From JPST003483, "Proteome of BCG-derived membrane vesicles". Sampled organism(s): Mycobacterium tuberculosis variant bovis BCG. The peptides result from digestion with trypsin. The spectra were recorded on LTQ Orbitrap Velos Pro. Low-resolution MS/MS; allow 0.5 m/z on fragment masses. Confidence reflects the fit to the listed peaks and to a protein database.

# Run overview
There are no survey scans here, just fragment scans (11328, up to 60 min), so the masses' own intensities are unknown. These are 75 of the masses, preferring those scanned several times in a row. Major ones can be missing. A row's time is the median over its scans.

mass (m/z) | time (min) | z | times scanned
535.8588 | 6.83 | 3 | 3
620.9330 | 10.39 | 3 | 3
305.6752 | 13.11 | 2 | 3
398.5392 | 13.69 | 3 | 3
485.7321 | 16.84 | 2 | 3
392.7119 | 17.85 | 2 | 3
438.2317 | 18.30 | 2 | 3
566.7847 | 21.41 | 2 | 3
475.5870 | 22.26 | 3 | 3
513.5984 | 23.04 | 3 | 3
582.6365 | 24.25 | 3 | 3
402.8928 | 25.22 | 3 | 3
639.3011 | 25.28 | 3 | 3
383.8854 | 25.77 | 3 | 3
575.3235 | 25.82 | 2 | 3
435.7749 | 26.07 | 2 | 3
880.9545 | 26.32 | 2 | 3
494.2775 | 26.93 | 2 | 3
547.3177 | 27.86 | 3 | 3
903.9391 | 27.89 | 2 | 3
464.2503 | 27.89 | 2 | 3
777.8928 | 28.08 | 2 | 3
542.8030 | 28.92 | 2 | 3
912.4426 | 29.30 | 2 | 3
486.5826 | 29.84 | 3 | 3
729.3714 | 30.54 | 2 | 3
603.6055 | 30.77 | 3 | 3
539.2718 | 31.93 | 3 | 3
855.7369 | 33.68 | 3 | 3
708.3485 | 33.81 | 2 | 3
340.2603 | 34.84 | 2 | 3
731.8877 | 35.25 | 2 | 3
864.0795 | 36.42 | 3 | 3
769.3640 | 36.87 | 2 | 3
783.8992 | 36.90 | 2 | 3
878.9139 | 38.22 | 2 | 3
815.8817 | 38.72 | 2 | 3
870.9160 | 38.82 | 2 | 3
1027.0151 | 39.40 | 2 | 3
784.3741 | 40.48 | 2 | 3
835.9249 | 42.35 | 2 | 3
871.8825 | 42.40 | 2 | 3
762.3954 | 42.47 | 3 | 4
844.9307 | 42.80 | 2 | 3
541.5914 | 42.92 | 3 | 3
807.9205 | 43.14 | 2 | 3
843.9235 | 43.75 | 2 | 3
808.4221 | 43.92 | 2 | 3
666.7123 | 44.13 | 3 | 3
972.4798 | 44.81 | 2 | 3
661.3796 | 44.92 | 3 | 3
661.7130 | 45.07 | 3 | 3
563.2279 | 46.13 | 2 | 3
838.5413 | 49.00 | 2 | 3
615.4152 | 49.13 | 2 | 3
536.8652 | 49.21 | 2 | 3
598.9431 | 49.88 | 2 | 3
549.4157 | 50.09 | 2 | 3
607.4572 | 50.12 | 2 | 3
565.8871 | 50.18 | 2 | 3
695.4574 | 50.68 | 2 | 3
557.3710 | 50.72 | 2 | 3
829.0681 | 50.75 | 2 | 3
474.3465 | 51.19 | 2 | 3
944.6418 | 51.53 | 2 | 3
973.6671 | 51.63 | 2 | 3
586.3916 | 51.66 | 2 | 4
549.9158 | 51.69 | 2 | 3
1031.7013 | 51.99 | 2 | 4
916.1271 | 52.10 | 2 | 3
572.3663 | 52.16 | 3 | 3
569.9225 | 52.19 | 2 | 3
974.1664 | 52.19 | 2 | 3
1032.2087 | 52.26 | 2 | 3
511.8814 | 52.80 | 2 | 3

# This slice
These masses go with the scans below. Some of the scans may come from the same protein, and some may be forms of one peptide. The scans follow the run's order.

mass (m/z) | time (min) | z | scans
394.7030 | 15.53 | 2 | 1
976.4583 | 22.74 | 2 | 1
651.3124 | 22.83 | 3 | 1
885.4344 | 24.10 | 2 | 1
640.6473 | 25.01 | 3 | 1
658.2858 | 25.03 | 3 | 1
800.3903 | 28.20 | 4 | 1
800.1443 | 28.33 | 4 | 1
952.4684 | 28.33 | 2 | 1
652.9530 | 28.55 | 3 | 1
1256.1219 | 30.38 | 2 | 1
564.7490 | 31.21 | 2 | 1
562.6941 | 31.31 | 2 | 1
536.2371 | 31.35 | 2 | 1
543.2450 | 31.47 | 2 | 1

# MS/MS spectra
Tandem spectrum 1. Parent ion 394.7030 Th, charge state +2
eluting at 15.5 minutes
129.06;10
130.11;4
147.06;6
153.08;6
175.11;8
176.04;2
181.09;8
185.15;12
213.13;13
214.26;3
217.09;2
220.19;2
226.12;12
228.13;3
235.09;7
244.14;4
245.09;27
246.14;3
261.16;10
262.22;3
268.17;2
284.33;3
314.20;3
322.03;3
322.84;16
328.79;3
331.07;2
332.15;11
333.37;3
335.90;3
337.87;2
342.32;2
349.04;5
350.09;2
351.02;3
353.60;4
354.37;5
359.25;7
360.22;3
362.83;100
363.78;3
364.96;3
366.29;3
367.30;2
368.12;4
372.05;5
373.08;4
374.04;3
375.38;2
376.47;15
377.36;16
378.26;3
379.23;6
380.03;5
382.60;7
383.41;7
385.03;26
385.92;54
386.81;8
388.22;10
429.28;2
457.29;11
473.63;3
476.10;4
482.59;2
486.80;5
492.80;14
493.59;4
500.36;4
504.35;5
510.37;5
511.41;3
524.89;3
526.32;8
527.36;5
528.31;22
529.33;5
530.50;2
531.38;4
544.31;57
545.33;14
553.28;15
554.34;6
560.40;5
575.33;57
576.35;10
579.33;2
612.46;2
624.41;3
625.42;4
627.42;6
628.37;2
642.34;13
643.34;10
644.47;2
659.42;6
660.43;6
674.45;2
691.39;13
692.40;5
Ranked matches: {"PM[+15.9949]SPVNK": "99%"}
From: Lipoprotein LpqH (lpqH, P9WK61)
Peak assignments: 544.31: y5, 385.92: prec-H2O^2+, 245.09: b2, 528.31: b5, 545.33: y5 13C, 691.39: y6, 642.34: b6, 332.15: b3, 457.29: y4, 129.06: y1-H2O, 261.16: y2, 526.32: y5-H2O, 147.06: y1, 529.33: b5 13C, 692.40: y6 13C, 314.20: b3-H2O, 217.09: a2, 429.28: b4

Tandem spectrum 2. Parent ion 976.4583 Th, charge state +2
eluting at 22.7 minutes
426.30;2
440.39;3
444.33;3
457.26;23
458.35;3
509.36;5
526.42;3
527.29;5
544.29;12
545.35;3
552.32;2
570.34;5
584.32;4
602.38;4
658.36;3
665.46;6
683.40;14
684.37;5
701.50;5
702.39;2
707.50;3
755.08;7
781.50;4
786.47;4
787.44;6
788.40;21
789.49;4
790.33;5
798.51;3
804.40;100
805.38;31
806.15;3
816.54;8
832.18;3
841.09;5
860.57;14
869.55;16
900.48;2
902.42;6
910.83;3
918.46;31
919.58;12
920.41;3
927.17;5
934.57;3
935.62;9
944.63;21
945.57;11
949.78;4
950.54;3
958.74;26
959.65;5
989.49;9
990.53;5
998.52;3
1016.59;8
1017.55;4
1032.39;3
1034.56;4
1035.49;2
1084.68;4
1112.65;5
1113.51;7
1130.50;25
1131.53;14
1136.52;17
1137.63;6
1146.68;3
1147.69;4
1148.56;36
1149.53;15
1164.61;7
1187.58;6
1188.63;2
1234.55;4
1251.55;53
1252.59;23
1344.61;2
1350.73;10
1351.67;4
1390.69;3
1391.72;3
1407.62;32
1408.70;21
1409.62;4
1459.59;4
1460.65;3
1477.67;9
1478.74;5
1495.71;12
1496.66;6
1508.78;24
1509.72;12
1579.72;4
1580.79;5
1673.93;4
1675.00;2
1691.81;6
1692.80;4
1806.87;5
Against scan 1, this peptide measures about 1163.51 Da heavier. The peaks in common include scan 1's y4 and y5. Shifted by that mass: scan 1's b3 to 1495.71 (b15 here), b5 to 1691.81 (b17 here).
Ranked matches: {"ITGTATGVDM[+15.9949]ANPM[+31.9898]SPVNK": "70%"}
From: Lipoprotein LpqH (lpqH, P9WK61), if the peptide is right
Peak assignments: 804.40: y7, 1251.55: y11, 1148.56: b12, 1407.62: y13, 918.46: y8, 805.38: y7 13C, 1130.50: b12-H2O, 1508.78: y14, 457.26: y4, 1252.59: y11 13C, 788.40: a9, 1136.52: y10, 869.55: y17^2+, 1149.53: b12 13C, 860.57: y17-H2O^2+, 683.40: b8-H2O, 544.29: y5, 1509.72: y14 13C, 1495.71: b15, 919.58: y8 13C, 1350.73: y12, 989.49: y9, 1477.67: b15-H2O, 1016.59: b11-H2O, 816.54: b9, 1137.63: y10 13C, 1496.66: b15 13C, 787.44: y7-NH3, 1691.81: b17, 701.50: b8, 1580.79: y15 13C, 790.33: y15^2+, 990.53: y9 13C, 1034.56: b11, 1579.72: y15, 1234.55: y11-NH3, 1017.55: b11-H2O 13C, 584.32: b7-H2O, 786.47: y7-H2O, 1351.67: y12 13C, 1692.80: b17 13C, 602.38: b7, 545.35: b6, 444.33: b5, 707.50: y6, 798.51: b9-H2O, 458.35: y4 13C, 1035.49: b11 13C, 900.48: y8-H2O, 426.30: b5-H2O, 702.39: b8 13C

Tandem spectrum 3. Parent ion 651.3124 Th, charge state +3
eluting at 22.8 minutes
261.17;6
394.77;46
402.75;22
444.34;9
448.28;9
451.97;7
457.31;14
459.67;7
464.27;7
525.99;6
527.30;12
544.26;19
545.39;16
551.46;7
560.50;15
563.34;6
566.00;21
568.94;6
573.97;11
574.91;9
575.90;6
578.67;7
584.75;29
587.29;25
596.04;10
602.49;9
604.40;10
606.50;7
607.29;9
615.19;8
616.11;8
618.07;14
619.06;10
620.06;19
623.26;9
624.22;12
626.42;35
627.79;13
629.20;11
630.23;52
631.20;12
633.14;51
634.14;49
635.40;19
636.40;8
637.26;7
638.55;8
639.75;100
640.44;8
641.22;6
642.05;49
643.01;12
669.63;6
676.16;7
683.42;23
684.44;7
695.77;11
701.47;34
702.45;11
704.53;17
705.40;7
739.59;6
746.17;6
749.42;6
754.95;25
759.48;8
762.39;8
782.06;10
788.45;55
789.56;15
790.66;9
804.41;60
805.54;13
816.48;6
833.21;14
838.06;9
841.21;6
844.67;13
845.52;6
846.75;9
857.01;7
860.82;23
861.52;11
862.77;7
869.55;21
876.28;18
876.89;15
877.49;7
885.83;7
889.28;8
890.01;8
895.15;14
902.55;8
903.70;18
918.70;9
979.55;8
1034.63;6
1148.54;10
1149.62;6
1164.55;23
Relative to scan 1, this peptide measures about 1163.52 Da heavier. Shared peaks include scan 1's y2, y4 and y5.
Ranked matches: {"ITGTATGVDM[+31.9898]ANPM[+15.9949]SPVNK": "90%"}
From: Lipoprotein LpqH (lpqH, P9WK61)
Peak assignments: 788.45: y7, 394.77: y7^2+, 626.42: y11^2+, 701.47: b8, 754.95: y14^2+, 683.42: b8-H2O, 1164.55: b12, 869.55: y17^2+, 544.26: y5, 903.70: b18^2+, 704.53: y13^2+, 789.56: y7 13C, 457.31: y4, 527.30: b6-H2O or y5-NH3, 702.45: b8 13C, 573.97: b12-H2O^2+, 444.34: b5, 846.75: b17^2+, 602.49: b7, 979.55: b10, 902.55: y8, 451.97: y8^2+, 684.44: b8-H2O 13C, 816.48: b9, 525.99: b11^2+, 568.94: y10^2+, 841.21: y16^2+, 261.17: y2

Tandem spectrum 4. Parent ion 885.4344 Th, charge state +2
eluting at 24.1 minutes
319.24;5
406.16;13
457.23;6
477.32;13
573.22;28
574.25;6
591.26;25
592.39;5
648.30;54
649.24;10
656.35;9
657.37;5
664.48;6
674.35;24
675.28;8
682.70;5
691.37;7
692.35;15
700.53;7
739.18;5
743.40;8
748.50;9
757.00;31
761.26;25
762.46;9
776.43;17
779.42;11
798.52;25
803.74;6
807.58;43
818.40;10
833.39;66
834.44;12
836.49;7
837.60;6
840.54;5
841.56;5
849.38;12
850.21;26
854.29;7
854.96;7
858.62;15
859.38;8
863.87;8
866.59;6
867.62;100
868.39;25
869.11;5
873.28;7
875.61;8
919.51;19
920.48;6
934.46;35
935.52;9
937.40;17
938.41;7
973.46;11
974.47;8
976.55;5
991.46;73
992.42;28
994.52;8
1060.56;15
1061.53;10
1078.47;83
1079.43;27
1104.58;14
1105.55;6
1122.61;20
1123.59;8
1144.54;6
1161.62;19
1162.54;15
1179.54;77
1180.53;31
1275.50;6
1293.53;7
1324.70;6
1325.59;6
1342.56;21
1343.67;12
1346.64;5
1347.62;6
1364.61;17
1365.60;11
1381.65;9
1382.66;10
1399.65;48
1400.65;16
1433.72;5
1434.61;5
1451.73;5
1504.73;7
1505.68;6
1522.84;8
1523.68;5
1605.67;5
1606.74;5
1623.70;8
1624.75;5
Ranked matches: {"GVTLGYTSGTGQGNASATK": "99%"}
From: Lipoprotein LpqH (lpqH, P9WK61)
Peak assignments: 1078.47: y12, 1179.54: y13, 991.46: y11, 833.39: y9, 648.30: y7, 1399.65: y15, 807.58: y17^2+, 934.46: y10, 1180.53: y13 13C, 757.00: y16^2+, 992.42: y11 13C, 573.22: b6-H2O or y6-H2O, 1079.43: y12 13C, 798.52: y17-H2O^2+, 591.26: y6 or b6, 674.35: b7-H2O, 1342.56: y14, 1122.61: b12, 1161.62: b13-H2O or y13-H2O, 919.51: b10-H2O, 776.43: y8, 1364.61: b15, 937.40: b10, 1400.65: y15 13C, 1060.56: y12-H2O, 692.35: b7, 1104.58: b12-H2O, 477.32: y5, 406.16: y4, 834.44: y9 13C, 1343.67: y14 13C, 779.42: b8, 1365.60: b15 13C, 973.46: y11-H2O, 818.40: b9-H2O, 649.24: y7 13C, 1061.53: y12-H2O 13C, 1382.66: y15-NH3, 1381.65: y15-H2O, 935.52: y10 13C, 1623.70: b18, 1123.59: b12 13C, 675.28: b7-H2O 13C, 994.52: b11, 1522.84: b17, 836.49: b9, 700.53: y15^2+, 1293.53: b14, 1504.73: b17-H2O, 938.41: b10 13C, 920.48: b10-H2O 13C, 1324.70: y14-H2O, 1347.62: b15-NH3, 1275.50: b14-H2O, 664.48: a7, 1624.75: b18 13C, 1451.73: b16, 1433.72: b16-H2O, 976.55: b11-H2O, 319.24: y3, 1523.68: b17 13C, 1346.64: b15-H2O, 1605.67: b18-H2O

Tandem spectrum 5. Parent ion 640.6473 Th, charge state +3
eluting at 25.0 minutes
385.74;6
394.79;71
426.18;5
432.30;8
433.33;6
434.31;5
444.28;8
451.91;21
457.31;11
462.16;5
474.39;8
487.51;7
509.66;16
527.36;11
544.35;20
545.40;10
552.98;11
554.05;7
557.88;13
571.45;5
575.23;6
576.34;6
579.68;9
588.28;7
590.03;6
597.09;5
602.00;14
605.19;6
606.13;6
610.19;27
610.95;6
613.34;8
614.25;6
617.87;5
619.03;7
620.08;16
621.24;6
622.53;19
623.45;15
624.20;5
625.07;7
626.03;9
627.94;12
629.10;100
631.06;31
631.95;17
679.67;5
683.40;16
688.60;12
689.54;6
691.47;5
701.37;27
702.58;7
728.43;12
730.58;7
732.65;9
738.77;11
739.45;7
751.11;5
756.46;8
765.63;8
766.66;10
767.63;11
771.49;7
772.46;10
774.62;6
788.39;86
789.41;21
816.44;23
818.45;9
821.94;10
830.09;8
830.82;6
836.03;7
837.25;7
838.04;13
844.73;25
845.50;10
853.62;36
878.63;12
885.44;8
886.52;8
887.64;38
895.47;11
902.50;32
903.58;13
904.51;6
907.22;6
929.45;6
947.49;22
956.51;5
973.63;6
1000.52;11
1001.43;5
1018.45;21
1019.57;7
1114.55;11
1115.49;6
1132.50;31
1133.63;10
Against scan 3, this peptide measures about 32.00 Da lighter. Recurring here: scan 3's b8, b9, y4, y5, y7, y7^2+, y8 and y8^2+. Shifted by that mass, divided by the ion's charge: scan 3's b10 to 947.49, b11^2+ to 509.66, b12 to 1132.50, b18^2+ to 887.64, y10^2+ to 552.98.
Ranked matches: {"ITGTATGVDMANPM[+15.9949]SPVNK": "99%"}
From: Lipoprotein LpqH (lpqH, P9WK61)
Peak assignments: 788.39: y7, 394.79: y7^2+, 887.64: b18^2+, 853.62: y17^2+, 902.50: y8, 1132.50: b12, 701.37: b8, 610.19: y11^2+, 816.44: b9, 947.49: b10, 789.41: y7 13C, 1018.45: b11, 451.91: y8^2+, 544.35: y5, 683.40: b8-H2O, 509.66: b11^2+, 557.88: b12-H2O^2+, 903.58: y8 13C, 1000.52: b11-H2O, 738.77: y14^2+, 457.31: y4, 552.98: y10^2+, 1114.55: b12-H2O, 527.36: b6-H2O or y5-NH3, 545.40: y5 13C, 1133.63: b12 13C, 444.28: b5, 885.44: y8-NH3, 1019.57: b11 13C, 929.45: b10-H2O, 1001.43: b11-H2O 13C, 691.47: y6, 426.18: b5-H2O

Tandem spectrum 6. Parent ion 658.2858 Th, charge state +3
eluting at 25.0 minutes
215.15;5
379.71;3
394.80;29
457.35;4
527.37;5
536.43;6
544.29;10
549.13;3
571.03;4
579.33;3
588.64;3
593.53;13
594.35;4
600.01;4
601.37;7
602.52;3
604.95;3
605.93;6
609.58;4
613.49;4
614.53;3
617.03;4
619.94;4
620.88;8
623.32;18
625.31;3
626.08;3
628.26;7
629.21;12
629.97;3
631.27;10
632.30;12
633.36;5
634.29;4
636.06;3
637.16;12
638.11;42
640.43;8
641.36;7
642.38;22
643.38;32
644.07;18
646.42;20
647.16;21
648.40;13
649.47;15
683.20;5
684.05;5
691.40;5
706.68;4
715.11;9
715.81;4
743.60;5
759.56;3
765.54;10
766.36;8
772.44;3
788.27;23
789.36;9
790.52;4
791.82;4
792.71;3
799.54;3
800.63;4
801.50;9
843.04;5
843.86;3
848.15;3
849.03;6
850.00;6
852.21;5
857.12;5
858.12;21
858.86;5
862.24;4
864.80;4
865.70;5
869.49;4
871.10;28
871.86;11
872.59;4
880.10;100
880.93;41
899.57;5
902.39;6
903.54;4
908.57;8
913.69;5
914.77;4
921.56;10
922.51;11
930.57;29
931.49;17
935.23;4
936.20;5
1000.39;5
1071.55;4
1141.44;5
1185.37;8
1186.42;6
Relative to scan 5, this peptide measures about 52.92 Da heavier. The peaks in common include scan 5's y4, y5, y6, y7, y7^2+ and y8. Moved by the same mass, divided by the ion's charge: that scan's b10 to 1000.39, b12 to 1185.37, y14^2+ to 765.54, y17^2+ to 880.10.
Ranked matches: {"ITGTATGVDMANPM[+15.9949]SPVNK with an iron(III) ion in place of three protons (+52.911 Da) (unlocalised)": "90%"}
From: Lipoprotein LpqH (lpqH, P9WK61)
Peak assignments: 880.10: y17^2+, 930.57: y18^2+, 394.80: y7^2+, 871.10: y17-H2O^2+, 788.27: y7, 593.53: b12^2+, 637.16: y11^2+, 921.56: y18-H2O^2+, 544.29: y5, 765.54: y14^2+, 789.36: y7 13C, 715.11: y13^2+ or b14^2+, 1185.37: b12, 902.39: y8, 1186.42: b12 13C, 1000.39: b10, 215.15: b2, 691.40: y6, 457.35: y4, 903.54: y8 13C

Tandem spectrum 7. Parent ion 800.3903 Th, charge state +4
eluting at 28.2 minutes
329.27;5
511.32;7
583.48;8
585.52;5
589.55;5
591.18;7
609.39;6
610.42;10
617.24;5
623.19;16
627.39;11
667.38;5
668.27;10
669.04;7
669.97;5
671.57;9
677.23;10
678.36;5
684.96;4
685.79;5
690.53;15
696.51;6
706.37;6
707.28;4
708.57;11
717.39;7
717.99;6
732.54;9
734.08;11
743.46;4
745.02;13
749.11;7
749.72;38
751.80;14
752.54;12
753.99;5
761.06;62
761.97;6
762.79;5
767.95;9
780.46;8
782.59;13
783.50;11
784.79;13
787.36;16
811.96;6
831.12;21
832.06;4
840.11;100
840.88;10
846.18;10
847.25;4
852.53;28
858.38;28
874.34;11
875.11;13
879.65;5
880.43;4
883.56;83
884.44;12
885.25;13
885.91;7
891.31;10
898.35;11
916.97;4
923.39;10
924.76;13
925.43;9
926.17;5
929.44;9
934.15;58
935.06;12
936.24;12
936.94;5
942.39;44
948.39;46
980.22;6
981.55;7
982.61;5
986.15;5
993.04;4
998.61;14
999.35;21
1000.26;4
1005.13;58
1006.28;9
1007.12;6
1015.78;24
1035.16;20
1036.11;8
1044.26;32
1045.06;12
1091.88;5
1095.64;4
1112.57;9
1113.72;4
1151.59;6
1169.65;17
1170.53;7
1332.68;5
Ranked matches: {"SVGLGNVN[+0.9840]GVTLGYTSGTGQGNASATKDGSHYK": "85%"}
From: Lipoprotein LpqH (lpqH, P9WK61)
Peak assignments: 840.11: y17^2+ or b18^2+, 883.56: y18^2+, 761.06: b16^2+, 1005.13: y31^3+, 934.15: y19^2+, 948.39: y29^3+, 1044.26: y21^2+, 858.38: y26^3+, 1015.78: y20^2+, 831.12: b18-H2O^2+ or y17-H2O^2+, 1169.65: b13, 623.19: y19^3+, 627.39: b7, 898.35: b10, 891.31: y27^3+, 767.95: y23^3+, 732.54: y14^2+, 929.44: y28^3+, 1112.57: b12, 1170.53: b13 13C, 981.55: b11-H2O, 591.18: y5, 511.32: b6-NH3, 706.37: y6, 609.39: b7-H2O, 982.61: b11-H2O 13C, 1332.68: b14, 1095.64: b12-NH3, 1113.72: b12 13C

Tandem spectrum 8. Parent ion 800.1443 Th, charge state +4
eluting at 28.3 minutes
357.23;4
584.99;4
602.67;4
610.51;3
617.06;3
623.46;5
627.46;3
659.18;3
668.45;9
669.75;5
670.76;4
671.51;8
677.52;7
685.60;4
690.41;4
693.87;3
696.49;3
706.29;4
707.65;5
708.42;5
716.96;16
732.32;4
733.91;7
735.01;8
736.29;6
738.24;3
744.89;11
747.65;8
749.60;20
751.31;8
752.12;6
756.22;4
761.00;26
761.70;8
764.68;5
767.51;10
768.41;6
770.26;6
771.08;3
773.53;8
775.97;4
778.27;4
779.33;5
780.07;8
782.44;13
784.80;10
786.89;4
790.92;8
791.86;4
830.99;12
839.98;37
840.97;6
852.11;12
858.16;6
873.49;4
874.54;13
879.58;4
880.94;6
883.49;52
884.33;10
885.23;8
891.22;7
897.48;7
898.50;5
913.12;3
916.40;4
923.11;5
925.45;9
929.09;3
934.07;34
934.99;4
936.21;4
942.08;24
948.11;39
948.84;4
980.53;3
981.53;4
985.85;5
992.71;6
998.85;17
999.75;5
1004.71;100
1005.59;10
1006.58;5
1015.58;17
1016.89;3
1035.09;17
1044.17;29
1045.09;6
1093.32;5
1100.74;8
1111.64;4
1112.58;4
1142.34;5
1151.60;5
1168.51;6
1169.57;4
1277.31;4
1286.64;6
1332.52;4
Relative to scan 7, the neutral mass is about 0.98 Da lighter. Shared peaks include that scan's b7, y6, y18^2+, y19^2+, y20^2+, y29^3+ and y31^3+.
Ranked matches: {"SVGLGNVNGVTLGYTSGTGQGNASATKDGSHYK": "99%"}
From: Lipoprotein LpqH (lpqH, P9WK61)
Peak assignments: 1004.71: y31^3+, 883.49: y18^2+, 948.11: y29^3+, 839.98: y17^2+, 934.07: y19^2+, 1044.17: y21^2+ or b23-H2O^2+, 1035.09: y21-H2O^2+, 1015.58: y20^2+, 716.96: b15^2+, 874.54: y18-H2O^2+, 668.45: y13^2+, 751.31: b16-H2O^2+, 1100.74: y22^2+, 897.48: b10, 1168.51: b13, 1111.64: b12, 357.23: b4, 706.29: y6, 1112.58: b12 13C, 1169.57: b13 13C, 627.46: b7, 980.53: b11-H2O

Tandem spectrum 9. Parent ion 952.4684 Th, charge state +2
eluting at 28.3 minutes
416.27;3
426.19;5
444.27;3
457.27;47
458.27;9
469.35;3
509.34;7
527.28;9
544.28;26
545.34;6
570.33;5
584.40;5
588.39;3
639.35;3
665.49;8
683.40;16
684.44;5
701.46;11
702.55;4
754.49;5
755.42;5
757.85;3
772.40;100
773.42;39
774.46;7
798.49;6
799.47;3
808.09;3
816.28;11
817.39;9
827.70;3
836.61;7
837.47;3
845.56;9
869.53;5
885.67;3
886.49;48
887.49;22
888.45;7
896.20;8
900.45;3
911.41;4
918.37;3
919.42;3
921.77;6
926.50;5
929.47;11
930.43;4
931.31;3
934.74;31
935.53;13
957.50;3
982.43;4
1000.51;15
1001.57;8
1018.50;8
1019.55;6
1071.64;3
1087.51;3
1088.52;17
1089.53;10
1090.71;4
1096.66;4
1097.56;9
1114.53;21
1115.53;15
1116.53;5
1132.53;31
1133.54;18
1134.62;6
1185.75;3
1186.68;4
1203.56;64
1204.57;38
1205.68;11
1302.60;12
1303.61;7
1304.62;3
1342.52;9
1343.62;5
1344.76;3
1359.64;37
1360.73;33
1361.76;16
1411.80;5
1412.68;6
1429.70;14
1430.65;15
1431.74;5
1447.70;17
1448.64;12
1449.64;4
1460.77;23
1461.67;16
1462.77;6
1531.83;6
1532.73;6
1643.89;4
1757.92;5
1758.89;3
Compared with scan 5, the neutral mass is about 16.00 Da lighter. Shared peaks include scan 5's b5, b8, b9, b11, b12, y4 and y5. Moved by the same mass, divided by the ion's charge: that scan's y7 to 772.40, y8 to 886.49, y17^2+ to 845.56.
Ranked matches: {"ITGTATGVDMANPMSPVNK": "99%"}
From: Lipoprotein LpqH (lpqH, P9WK61)
Peak assignments: 772.40: y7, 1203.56: y11, 886.49: y8, 457.27: y4, 773.42: y7 13C, 1204.57: y11 13C, 1359.64: y13, 1360.73: y13 13C, 1132.53: b12, 544.28: y5, 1460.77: y14, 887.49: y8 13C, 1114.53: b12-H2O, 1133.54: b12 13C, 1447.70: b15, 1088.52: y10, 683.40: b8-H2O, 1461.67: y14 13C, 1000.51: b11-H2O, 1430.65: b15-NH3, 1429.70: b15-H2O, 1448.64: b15 13C, 1302.60: y12, 701.46: b8, 929.47: b10-H2O, 816.28: b9, 1089.53: y10 13C, 458.27: y4 13C, 527.28: b6-H2O or y5-NH3, 845.56: y17^2+, 1001.57: b11-H2O 13C, 1018.50: b11, 1303.61: y12 13C, 1531.83: y15, 798.49: b9-H2O, 1019.55: b11 13C, 1532.73: y15 13C, 1431.74: b15-NH3 13C, 755.42: y7-NH3, 684.44: b8-H2O 13C, 426.19: b5-H2O, 1757.92: b18, 754.49: y7-H2O, 584.40: b7-H2O, 702.55: b8 13C, 930.43: b10-H2O 13C, 1643.89: b17, 444.27: b5, 1758.89: b18 13C, 919.42: a10, 957.50: y9, 416.27: a5, 799.47: b9-H2O 13C

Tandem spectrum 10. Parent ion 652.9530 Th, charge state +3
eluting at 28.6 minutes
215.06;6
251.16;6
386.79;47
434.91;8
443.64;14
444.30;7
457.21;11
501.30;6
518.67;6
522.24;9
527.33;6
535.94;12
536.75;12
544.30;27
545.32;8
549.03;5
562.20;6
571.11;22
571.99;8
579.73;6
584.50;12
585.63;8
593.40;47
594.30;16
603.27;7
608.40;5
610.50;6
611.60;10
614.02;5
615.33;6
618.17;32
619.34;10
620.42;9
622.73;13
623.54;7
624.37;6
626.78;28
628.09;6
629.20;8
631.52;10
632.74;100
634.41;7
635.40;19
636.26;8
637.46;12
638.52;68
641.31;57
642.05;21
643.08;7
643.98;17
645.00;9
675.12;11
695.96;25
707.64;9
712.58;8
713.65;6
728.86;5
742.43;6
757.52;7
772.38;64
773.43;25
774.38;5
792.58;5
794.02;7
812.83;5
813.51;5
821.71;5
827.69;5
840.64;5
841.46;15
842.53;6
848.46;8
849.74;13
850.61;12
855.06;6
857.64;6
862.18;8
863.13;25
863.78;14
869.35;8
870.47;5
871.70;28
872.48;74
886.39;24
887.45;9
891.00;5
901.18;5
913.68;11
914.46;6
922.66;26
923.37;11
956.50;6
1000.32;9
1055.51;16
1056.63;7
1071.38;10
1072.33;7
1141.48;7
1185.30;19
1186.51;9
Ranked matches: unassigned

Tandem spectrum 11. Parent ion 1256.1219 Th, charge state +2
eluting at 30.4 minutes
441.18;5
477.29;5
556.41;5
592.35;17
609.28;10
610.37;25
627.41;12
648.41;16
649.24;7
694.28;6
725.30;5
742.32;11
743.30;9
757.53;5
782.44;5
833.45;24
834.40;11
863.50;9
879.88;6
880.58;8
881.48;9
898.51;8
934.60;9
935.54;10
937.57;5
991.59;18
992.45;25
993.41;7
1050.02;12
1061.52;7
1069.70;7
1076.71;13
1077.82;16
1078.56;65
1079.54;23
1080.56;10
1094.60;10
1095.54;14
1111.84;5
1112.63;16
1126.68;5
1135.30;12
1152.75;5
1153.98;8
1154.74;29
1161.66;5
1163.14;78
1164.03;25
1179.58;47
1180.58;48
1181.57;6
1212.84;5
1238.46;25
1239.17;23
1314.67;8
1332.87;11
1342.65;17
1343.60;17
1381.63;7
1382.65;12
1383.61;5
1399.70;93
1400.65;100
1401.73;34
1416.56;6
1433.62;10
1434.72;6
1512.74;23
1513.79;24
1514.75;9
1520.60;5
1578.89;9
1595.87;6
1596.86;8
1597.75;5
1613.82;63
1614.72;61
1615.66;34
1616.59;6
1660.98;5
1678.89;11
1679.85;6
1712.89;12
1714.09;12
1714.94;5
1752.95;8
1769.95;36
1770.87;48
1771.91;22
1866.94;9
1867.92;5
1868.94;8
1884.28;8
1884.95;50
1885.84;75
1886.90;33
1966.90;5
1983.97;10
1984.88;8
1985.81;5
Against scan 7, the neutral mass is about 687.30 Da lighter. The peaks in common include scan 7's b7, b10 and b12.
Ranked matches: {"SVGLGNVN[+0.9840]GVTLGYTSGTGQGNASATK": "98%"}
From: Lipoprotein LpqH (lpqH, P9WK61)
Peak assignments: 1400.65: y15 13C, 1399.70: y15, 1163.14: y25^2+, 1078.56: y12, 1613.82: y17, 1614.72: y17 13C, 1884.95: y20, 1770.87: y19 13C, 1179.58: y13, 1769.95: y19, 610.37: b7-NH3, 992.45: y21^2+, 1513.79: y16 13C, 833.45: y9, 1079.54: y12 13C, 1512.74: y16, 991.59: y11, 1343.60: y14 13C, 1342.65: y14, 1112.63: b12, 648.41: y7, 1095.54: b12-NH3, 627.41: b7, 1714.09: y18 13C, 1712.89: y18, 1382.65: y15-NH3, 834.40: y9 13C, 1678.89: b18, 742.32: b8, 1433.62: b15, 1983.97: y21, 1094.60: b12-H2O, 609.28: b7-H2O, 881.48: b10-NH3, 934.60: y10, 1866.94: y20-H2O, 1752.95: y19-NH3, 1984.88: y21 13C, 898.51: b10, 880.58: b10-H2O, 1596.86: y17-NH3, 1314.67: b14-H2O, 649.24: y7 13C, 1381.63: y15-H2O, 1061.52: y12-NH3, 1679.85: b18 13C, 1595.87: y17-H2O, 1434.72: b15 13C, 1597.75: y17-NH3 13C, 1152.75: b13-NH3, 1660.98: b18-H2O, 725.30: b8-NH3, 1383.61: y15-NH3 13C, 477.29: y5, 1212.84: y26^2+, 1966.90: y21-NH3, 1161.66: y13-H2O, 782.44: b9-NH3

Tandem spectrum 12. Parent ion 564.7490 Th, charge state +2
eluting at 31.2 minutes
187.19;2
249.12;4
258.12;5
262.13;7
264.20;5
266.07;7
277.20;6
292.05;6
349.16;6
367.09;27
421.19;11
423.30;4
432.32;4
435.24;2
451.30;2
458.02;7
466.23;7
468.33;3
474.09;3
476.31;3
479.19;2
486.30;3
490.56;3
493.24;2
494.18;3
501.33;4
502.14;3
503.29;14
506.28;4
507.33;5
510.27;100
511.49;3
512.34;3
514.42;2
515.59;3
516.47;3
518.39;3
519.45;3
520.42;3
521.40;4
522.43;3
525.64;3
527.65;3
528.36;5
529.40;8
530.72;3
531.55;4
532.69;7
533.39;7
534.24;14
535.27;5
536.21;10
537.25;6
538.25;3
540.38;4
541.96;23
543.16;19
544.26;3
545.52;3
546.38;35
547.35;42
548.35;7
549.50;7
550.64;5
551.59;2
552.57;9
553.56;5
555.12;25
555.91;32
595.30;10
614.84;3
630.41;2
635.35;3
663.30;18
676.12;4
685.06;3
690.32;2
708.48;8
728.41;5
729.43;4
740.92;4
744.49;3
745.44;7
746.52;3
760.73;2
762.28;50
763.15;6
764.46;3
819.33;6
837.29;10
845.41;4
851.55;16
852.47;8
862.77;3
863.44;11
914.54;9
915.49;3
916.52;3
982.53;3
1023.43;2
Ranked matches: {"[+57.0215]-SFEIEVTC[+57.0215]S": "65%"}
From: Lipoprotein LpqH (lpqH, P9WK61), if the peptide is right
Peak assignments: 762.28: b6, 555.91: prec-H2O^2+, 367.09: y3, 663.30: b5, 534.24: b4, 421.19: b3, 863.44: b7, 837.29: y7, 595.30: y5, 708.48: y6, 266.07: y2, 466.23: y4, 292.05: b2, 819.33: y7-H2O, 349.16: y3-H2O, 763.15: b6 13C, 535.27: b4 13C, 264.20: a2, 845.41: b7-H2O, 690.32: y6-H2O, 1023.43: b8

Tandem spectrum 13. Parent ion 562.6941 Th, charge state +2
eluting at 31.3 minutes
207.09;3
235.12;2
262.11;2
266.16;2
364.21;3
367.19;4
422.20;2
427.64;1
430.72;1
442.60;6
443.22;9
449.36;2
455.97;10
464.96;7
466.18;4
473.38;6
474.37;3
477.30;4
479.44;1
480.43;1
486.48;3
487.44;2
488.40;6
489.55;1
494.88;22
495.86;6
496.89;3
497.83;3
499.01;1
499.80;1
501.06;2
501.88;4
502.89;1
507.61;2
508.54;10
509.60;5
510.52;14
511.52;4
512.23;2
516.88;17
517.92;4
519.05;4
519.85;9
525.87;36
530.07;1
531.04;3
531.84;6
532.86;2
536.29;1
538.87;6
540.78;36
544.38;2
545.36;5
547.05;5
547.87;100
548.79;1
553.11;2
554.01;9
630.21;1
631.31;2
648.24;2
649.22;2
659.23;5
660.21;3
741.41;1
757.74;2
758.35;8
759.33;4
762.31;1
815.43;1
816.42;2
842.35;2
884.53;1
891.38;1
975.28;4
Ranked matches: {"SFEIEVTC[+57.0215]S and an iron(III) ion in place of three protons (+52.911 Da), position not fixed by the fragments": "40%"}
From: Lipoprotein LpqH (lpqH, P9WK61), if the peptide is right
Peak assignments: 554.01: prec-H2O^2+, 758.35: b6, 659.23: b5, 367.19: y3, 759.33: b6 13C, 477.30: b4, 207.09: a2, 364.21: b3, 235.12: b2, 266.16: y2, 648.24: y5

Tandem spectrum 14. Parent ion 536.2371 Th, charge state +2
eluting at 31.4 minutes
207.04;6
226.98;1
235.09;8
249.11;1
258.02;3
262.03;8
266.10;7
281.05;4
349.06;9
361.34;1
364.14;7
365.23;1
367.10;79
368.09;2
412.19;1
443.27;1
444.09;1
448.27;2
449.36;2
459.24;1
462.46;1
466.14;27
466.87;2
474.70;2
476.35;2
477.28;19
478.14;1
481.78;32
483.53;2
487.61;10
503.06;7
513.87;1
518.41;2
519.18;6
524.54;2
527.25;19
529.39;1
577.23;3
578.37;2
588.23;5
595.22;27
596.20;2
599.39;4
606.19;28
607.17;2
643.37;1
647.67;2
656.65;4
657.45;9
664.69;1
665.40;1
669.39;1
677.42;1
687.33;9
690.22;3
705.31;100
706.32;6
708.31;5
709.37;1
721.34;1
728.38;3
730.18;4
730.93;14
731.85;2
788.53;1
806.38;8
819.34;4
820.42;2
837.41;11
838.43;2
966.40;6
Ranked matches: {"SFEIEVTC[+57.0215]S": "99%"}
From: Lipoprotein LpqH (lpqH, P9WK61)
Peak assignments: 705.31: b6, 367.10: y3, 606.19: b5, 466.14: y4, 595.22: y5, 477.28: b4, 527.25: prec-H2O^2+, 837.41: y7, 687.33: b6-H2O, 349.06: y3-H2O, 806.38: b7, 235.09: b2, 364.14: b3, 266.10: y2, 706.32: b6 13C, 207.04: a2, 708.31: y6, 588.23: b5-H2O, 819.34: y7-H2O, 577.23: y5-H2O, 690.22: y6-H2O, 838.43: y7 13C, 820.42: y7-H2O 13C, 368.09: y3 13C, 607.17: b5 13C, 596.20: y5 13C, 478.14: b4 13C, 709.37: y6 13C, 365.23: b3 13C

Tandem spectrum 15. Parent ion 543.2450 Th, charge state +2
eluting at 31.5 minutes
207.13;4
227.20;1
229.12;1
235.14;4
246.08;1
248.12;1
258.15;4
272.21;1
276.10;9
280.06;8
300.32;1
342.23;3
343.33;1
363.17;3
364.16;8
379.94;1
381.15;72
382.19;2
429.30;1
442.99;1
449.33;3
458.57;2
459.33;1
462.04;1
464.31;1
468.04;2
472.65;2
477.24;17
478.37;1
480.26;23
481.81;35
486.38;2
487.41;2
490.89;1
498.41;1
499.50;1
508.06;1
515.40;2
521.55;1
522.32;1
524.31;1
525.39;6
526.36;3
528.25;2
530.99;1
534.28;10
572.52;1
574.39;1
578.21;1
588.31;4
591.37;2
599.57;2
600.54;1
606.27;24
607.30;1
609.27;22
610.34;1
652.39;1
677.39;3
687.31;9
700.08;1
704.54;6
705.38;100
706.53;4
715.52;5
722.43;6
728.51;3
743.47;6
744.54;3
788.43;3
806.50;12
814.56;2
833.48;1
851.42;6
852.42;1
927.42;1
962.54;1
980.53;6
Relative to scan 14, this peptide measures about 14.02 Da heavier. Recurring here: scan 14's b2, b3, b4, b5, b6 and b7. Moved by the same mass: scan 14's y2 to 280.06, y3 to 381.15, y4 to 480.26, y5 to 609.27, y6 to 722.43.
Ranked matches: {"SFEIEVTC[+71.0371]S": "75%"}
From: Lipoprotein LpqH (lpqH, P9WK61), if the peptide is right
Peak assignments: 705.38: b6, 381.15: y3, 606.27: b5, 480.26: y4, 609.27: y5, 477.24: b4, 806.50: b7, 534.28: prec-H2O^2+, 687.31: b6-H2O, 280.06: y2, 364.16: b3, 722.43: y6, 851.42: y7, 588.31: b5-H2O, 706.53: b6 13C, 207.13: a2, 235.14: b2, 363.17: y3-H2O, 449.33: a4, 677.39: a6, 788.43: b7-H2O, 382.19: y3 13C, 607.30: b5 13C, 852.42: y7 13C, 478.37: b4 13C, 610.34: y5 13C

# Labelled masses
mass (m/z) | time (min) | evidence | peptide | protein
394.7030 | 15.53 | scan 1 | PM[+15.9949]SPVNK | lpqH
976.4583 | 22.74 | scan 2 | ITGTATGVDM[+15.9949]ANPM[+31.9898]SPVNK (uncertain) | lpqH, if the peptide is right
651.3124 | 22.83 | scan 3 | ITGTATGVDM[+31.9898]ANPM[+15.9949]SPVNK | lpqH
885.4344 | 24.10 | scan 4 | GVTLGYTSGTGQGNASATK | lpqH
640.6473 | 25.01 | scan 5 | ITGTATGVDMANPM[+15.9949]SPVNK | lpqH
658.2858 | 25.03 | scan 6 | ITGTATGVDMANPM[+15.9949]SPVNK with an iron(III) ion in place of three protons (+52.911 Da) (unlocalised) | lpqH
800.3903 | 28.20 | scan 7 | SVGLGNVN[+0.9840]GVTLGYTSGTGQGNASATKDGSHYK | lpqH
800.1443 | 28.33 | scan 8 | SVGLGNVNGVTLGYTSGTGQGNASATKDGSHYK | lpqH
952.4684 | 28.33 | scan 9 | ITGTATGVDMANPMSPVNK | lpqH
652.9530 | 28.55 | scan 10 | not assigned | -
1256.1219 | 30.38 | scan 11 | SVGLGNVN[+0.9840]GVTLGYTSGTGQGNASATK | lpqH
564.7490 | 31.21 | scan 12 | [+57.0215]-SFEIEVTC[+57.0215]S (uncertain) | lpqH, if the peptide is right
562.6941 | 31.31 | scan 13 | SFEIEVTC[+57.0215]S plus an iron(III) ion in place of three protons (+52.911 Da), site not determined (only a guess) | lpqH, if the peptide is right
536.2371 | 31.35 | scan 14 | SFEIEVTC[+57.0215]S | lpqH
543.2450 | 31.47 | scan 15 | SFEIEVTC[+71.0371]S (uncertain) | lpqH, if the peptide is right

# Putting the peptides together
- Scans 1, 3, 4, 5, 6, 7, 8, 9, 11 and 14: 6 peptides of Lipoprotein LpqH (lpqH, P9WK61). These scans cover residues 99-159 of its 159 residues. Scans 2, 12, 13 and 15 may belong here too.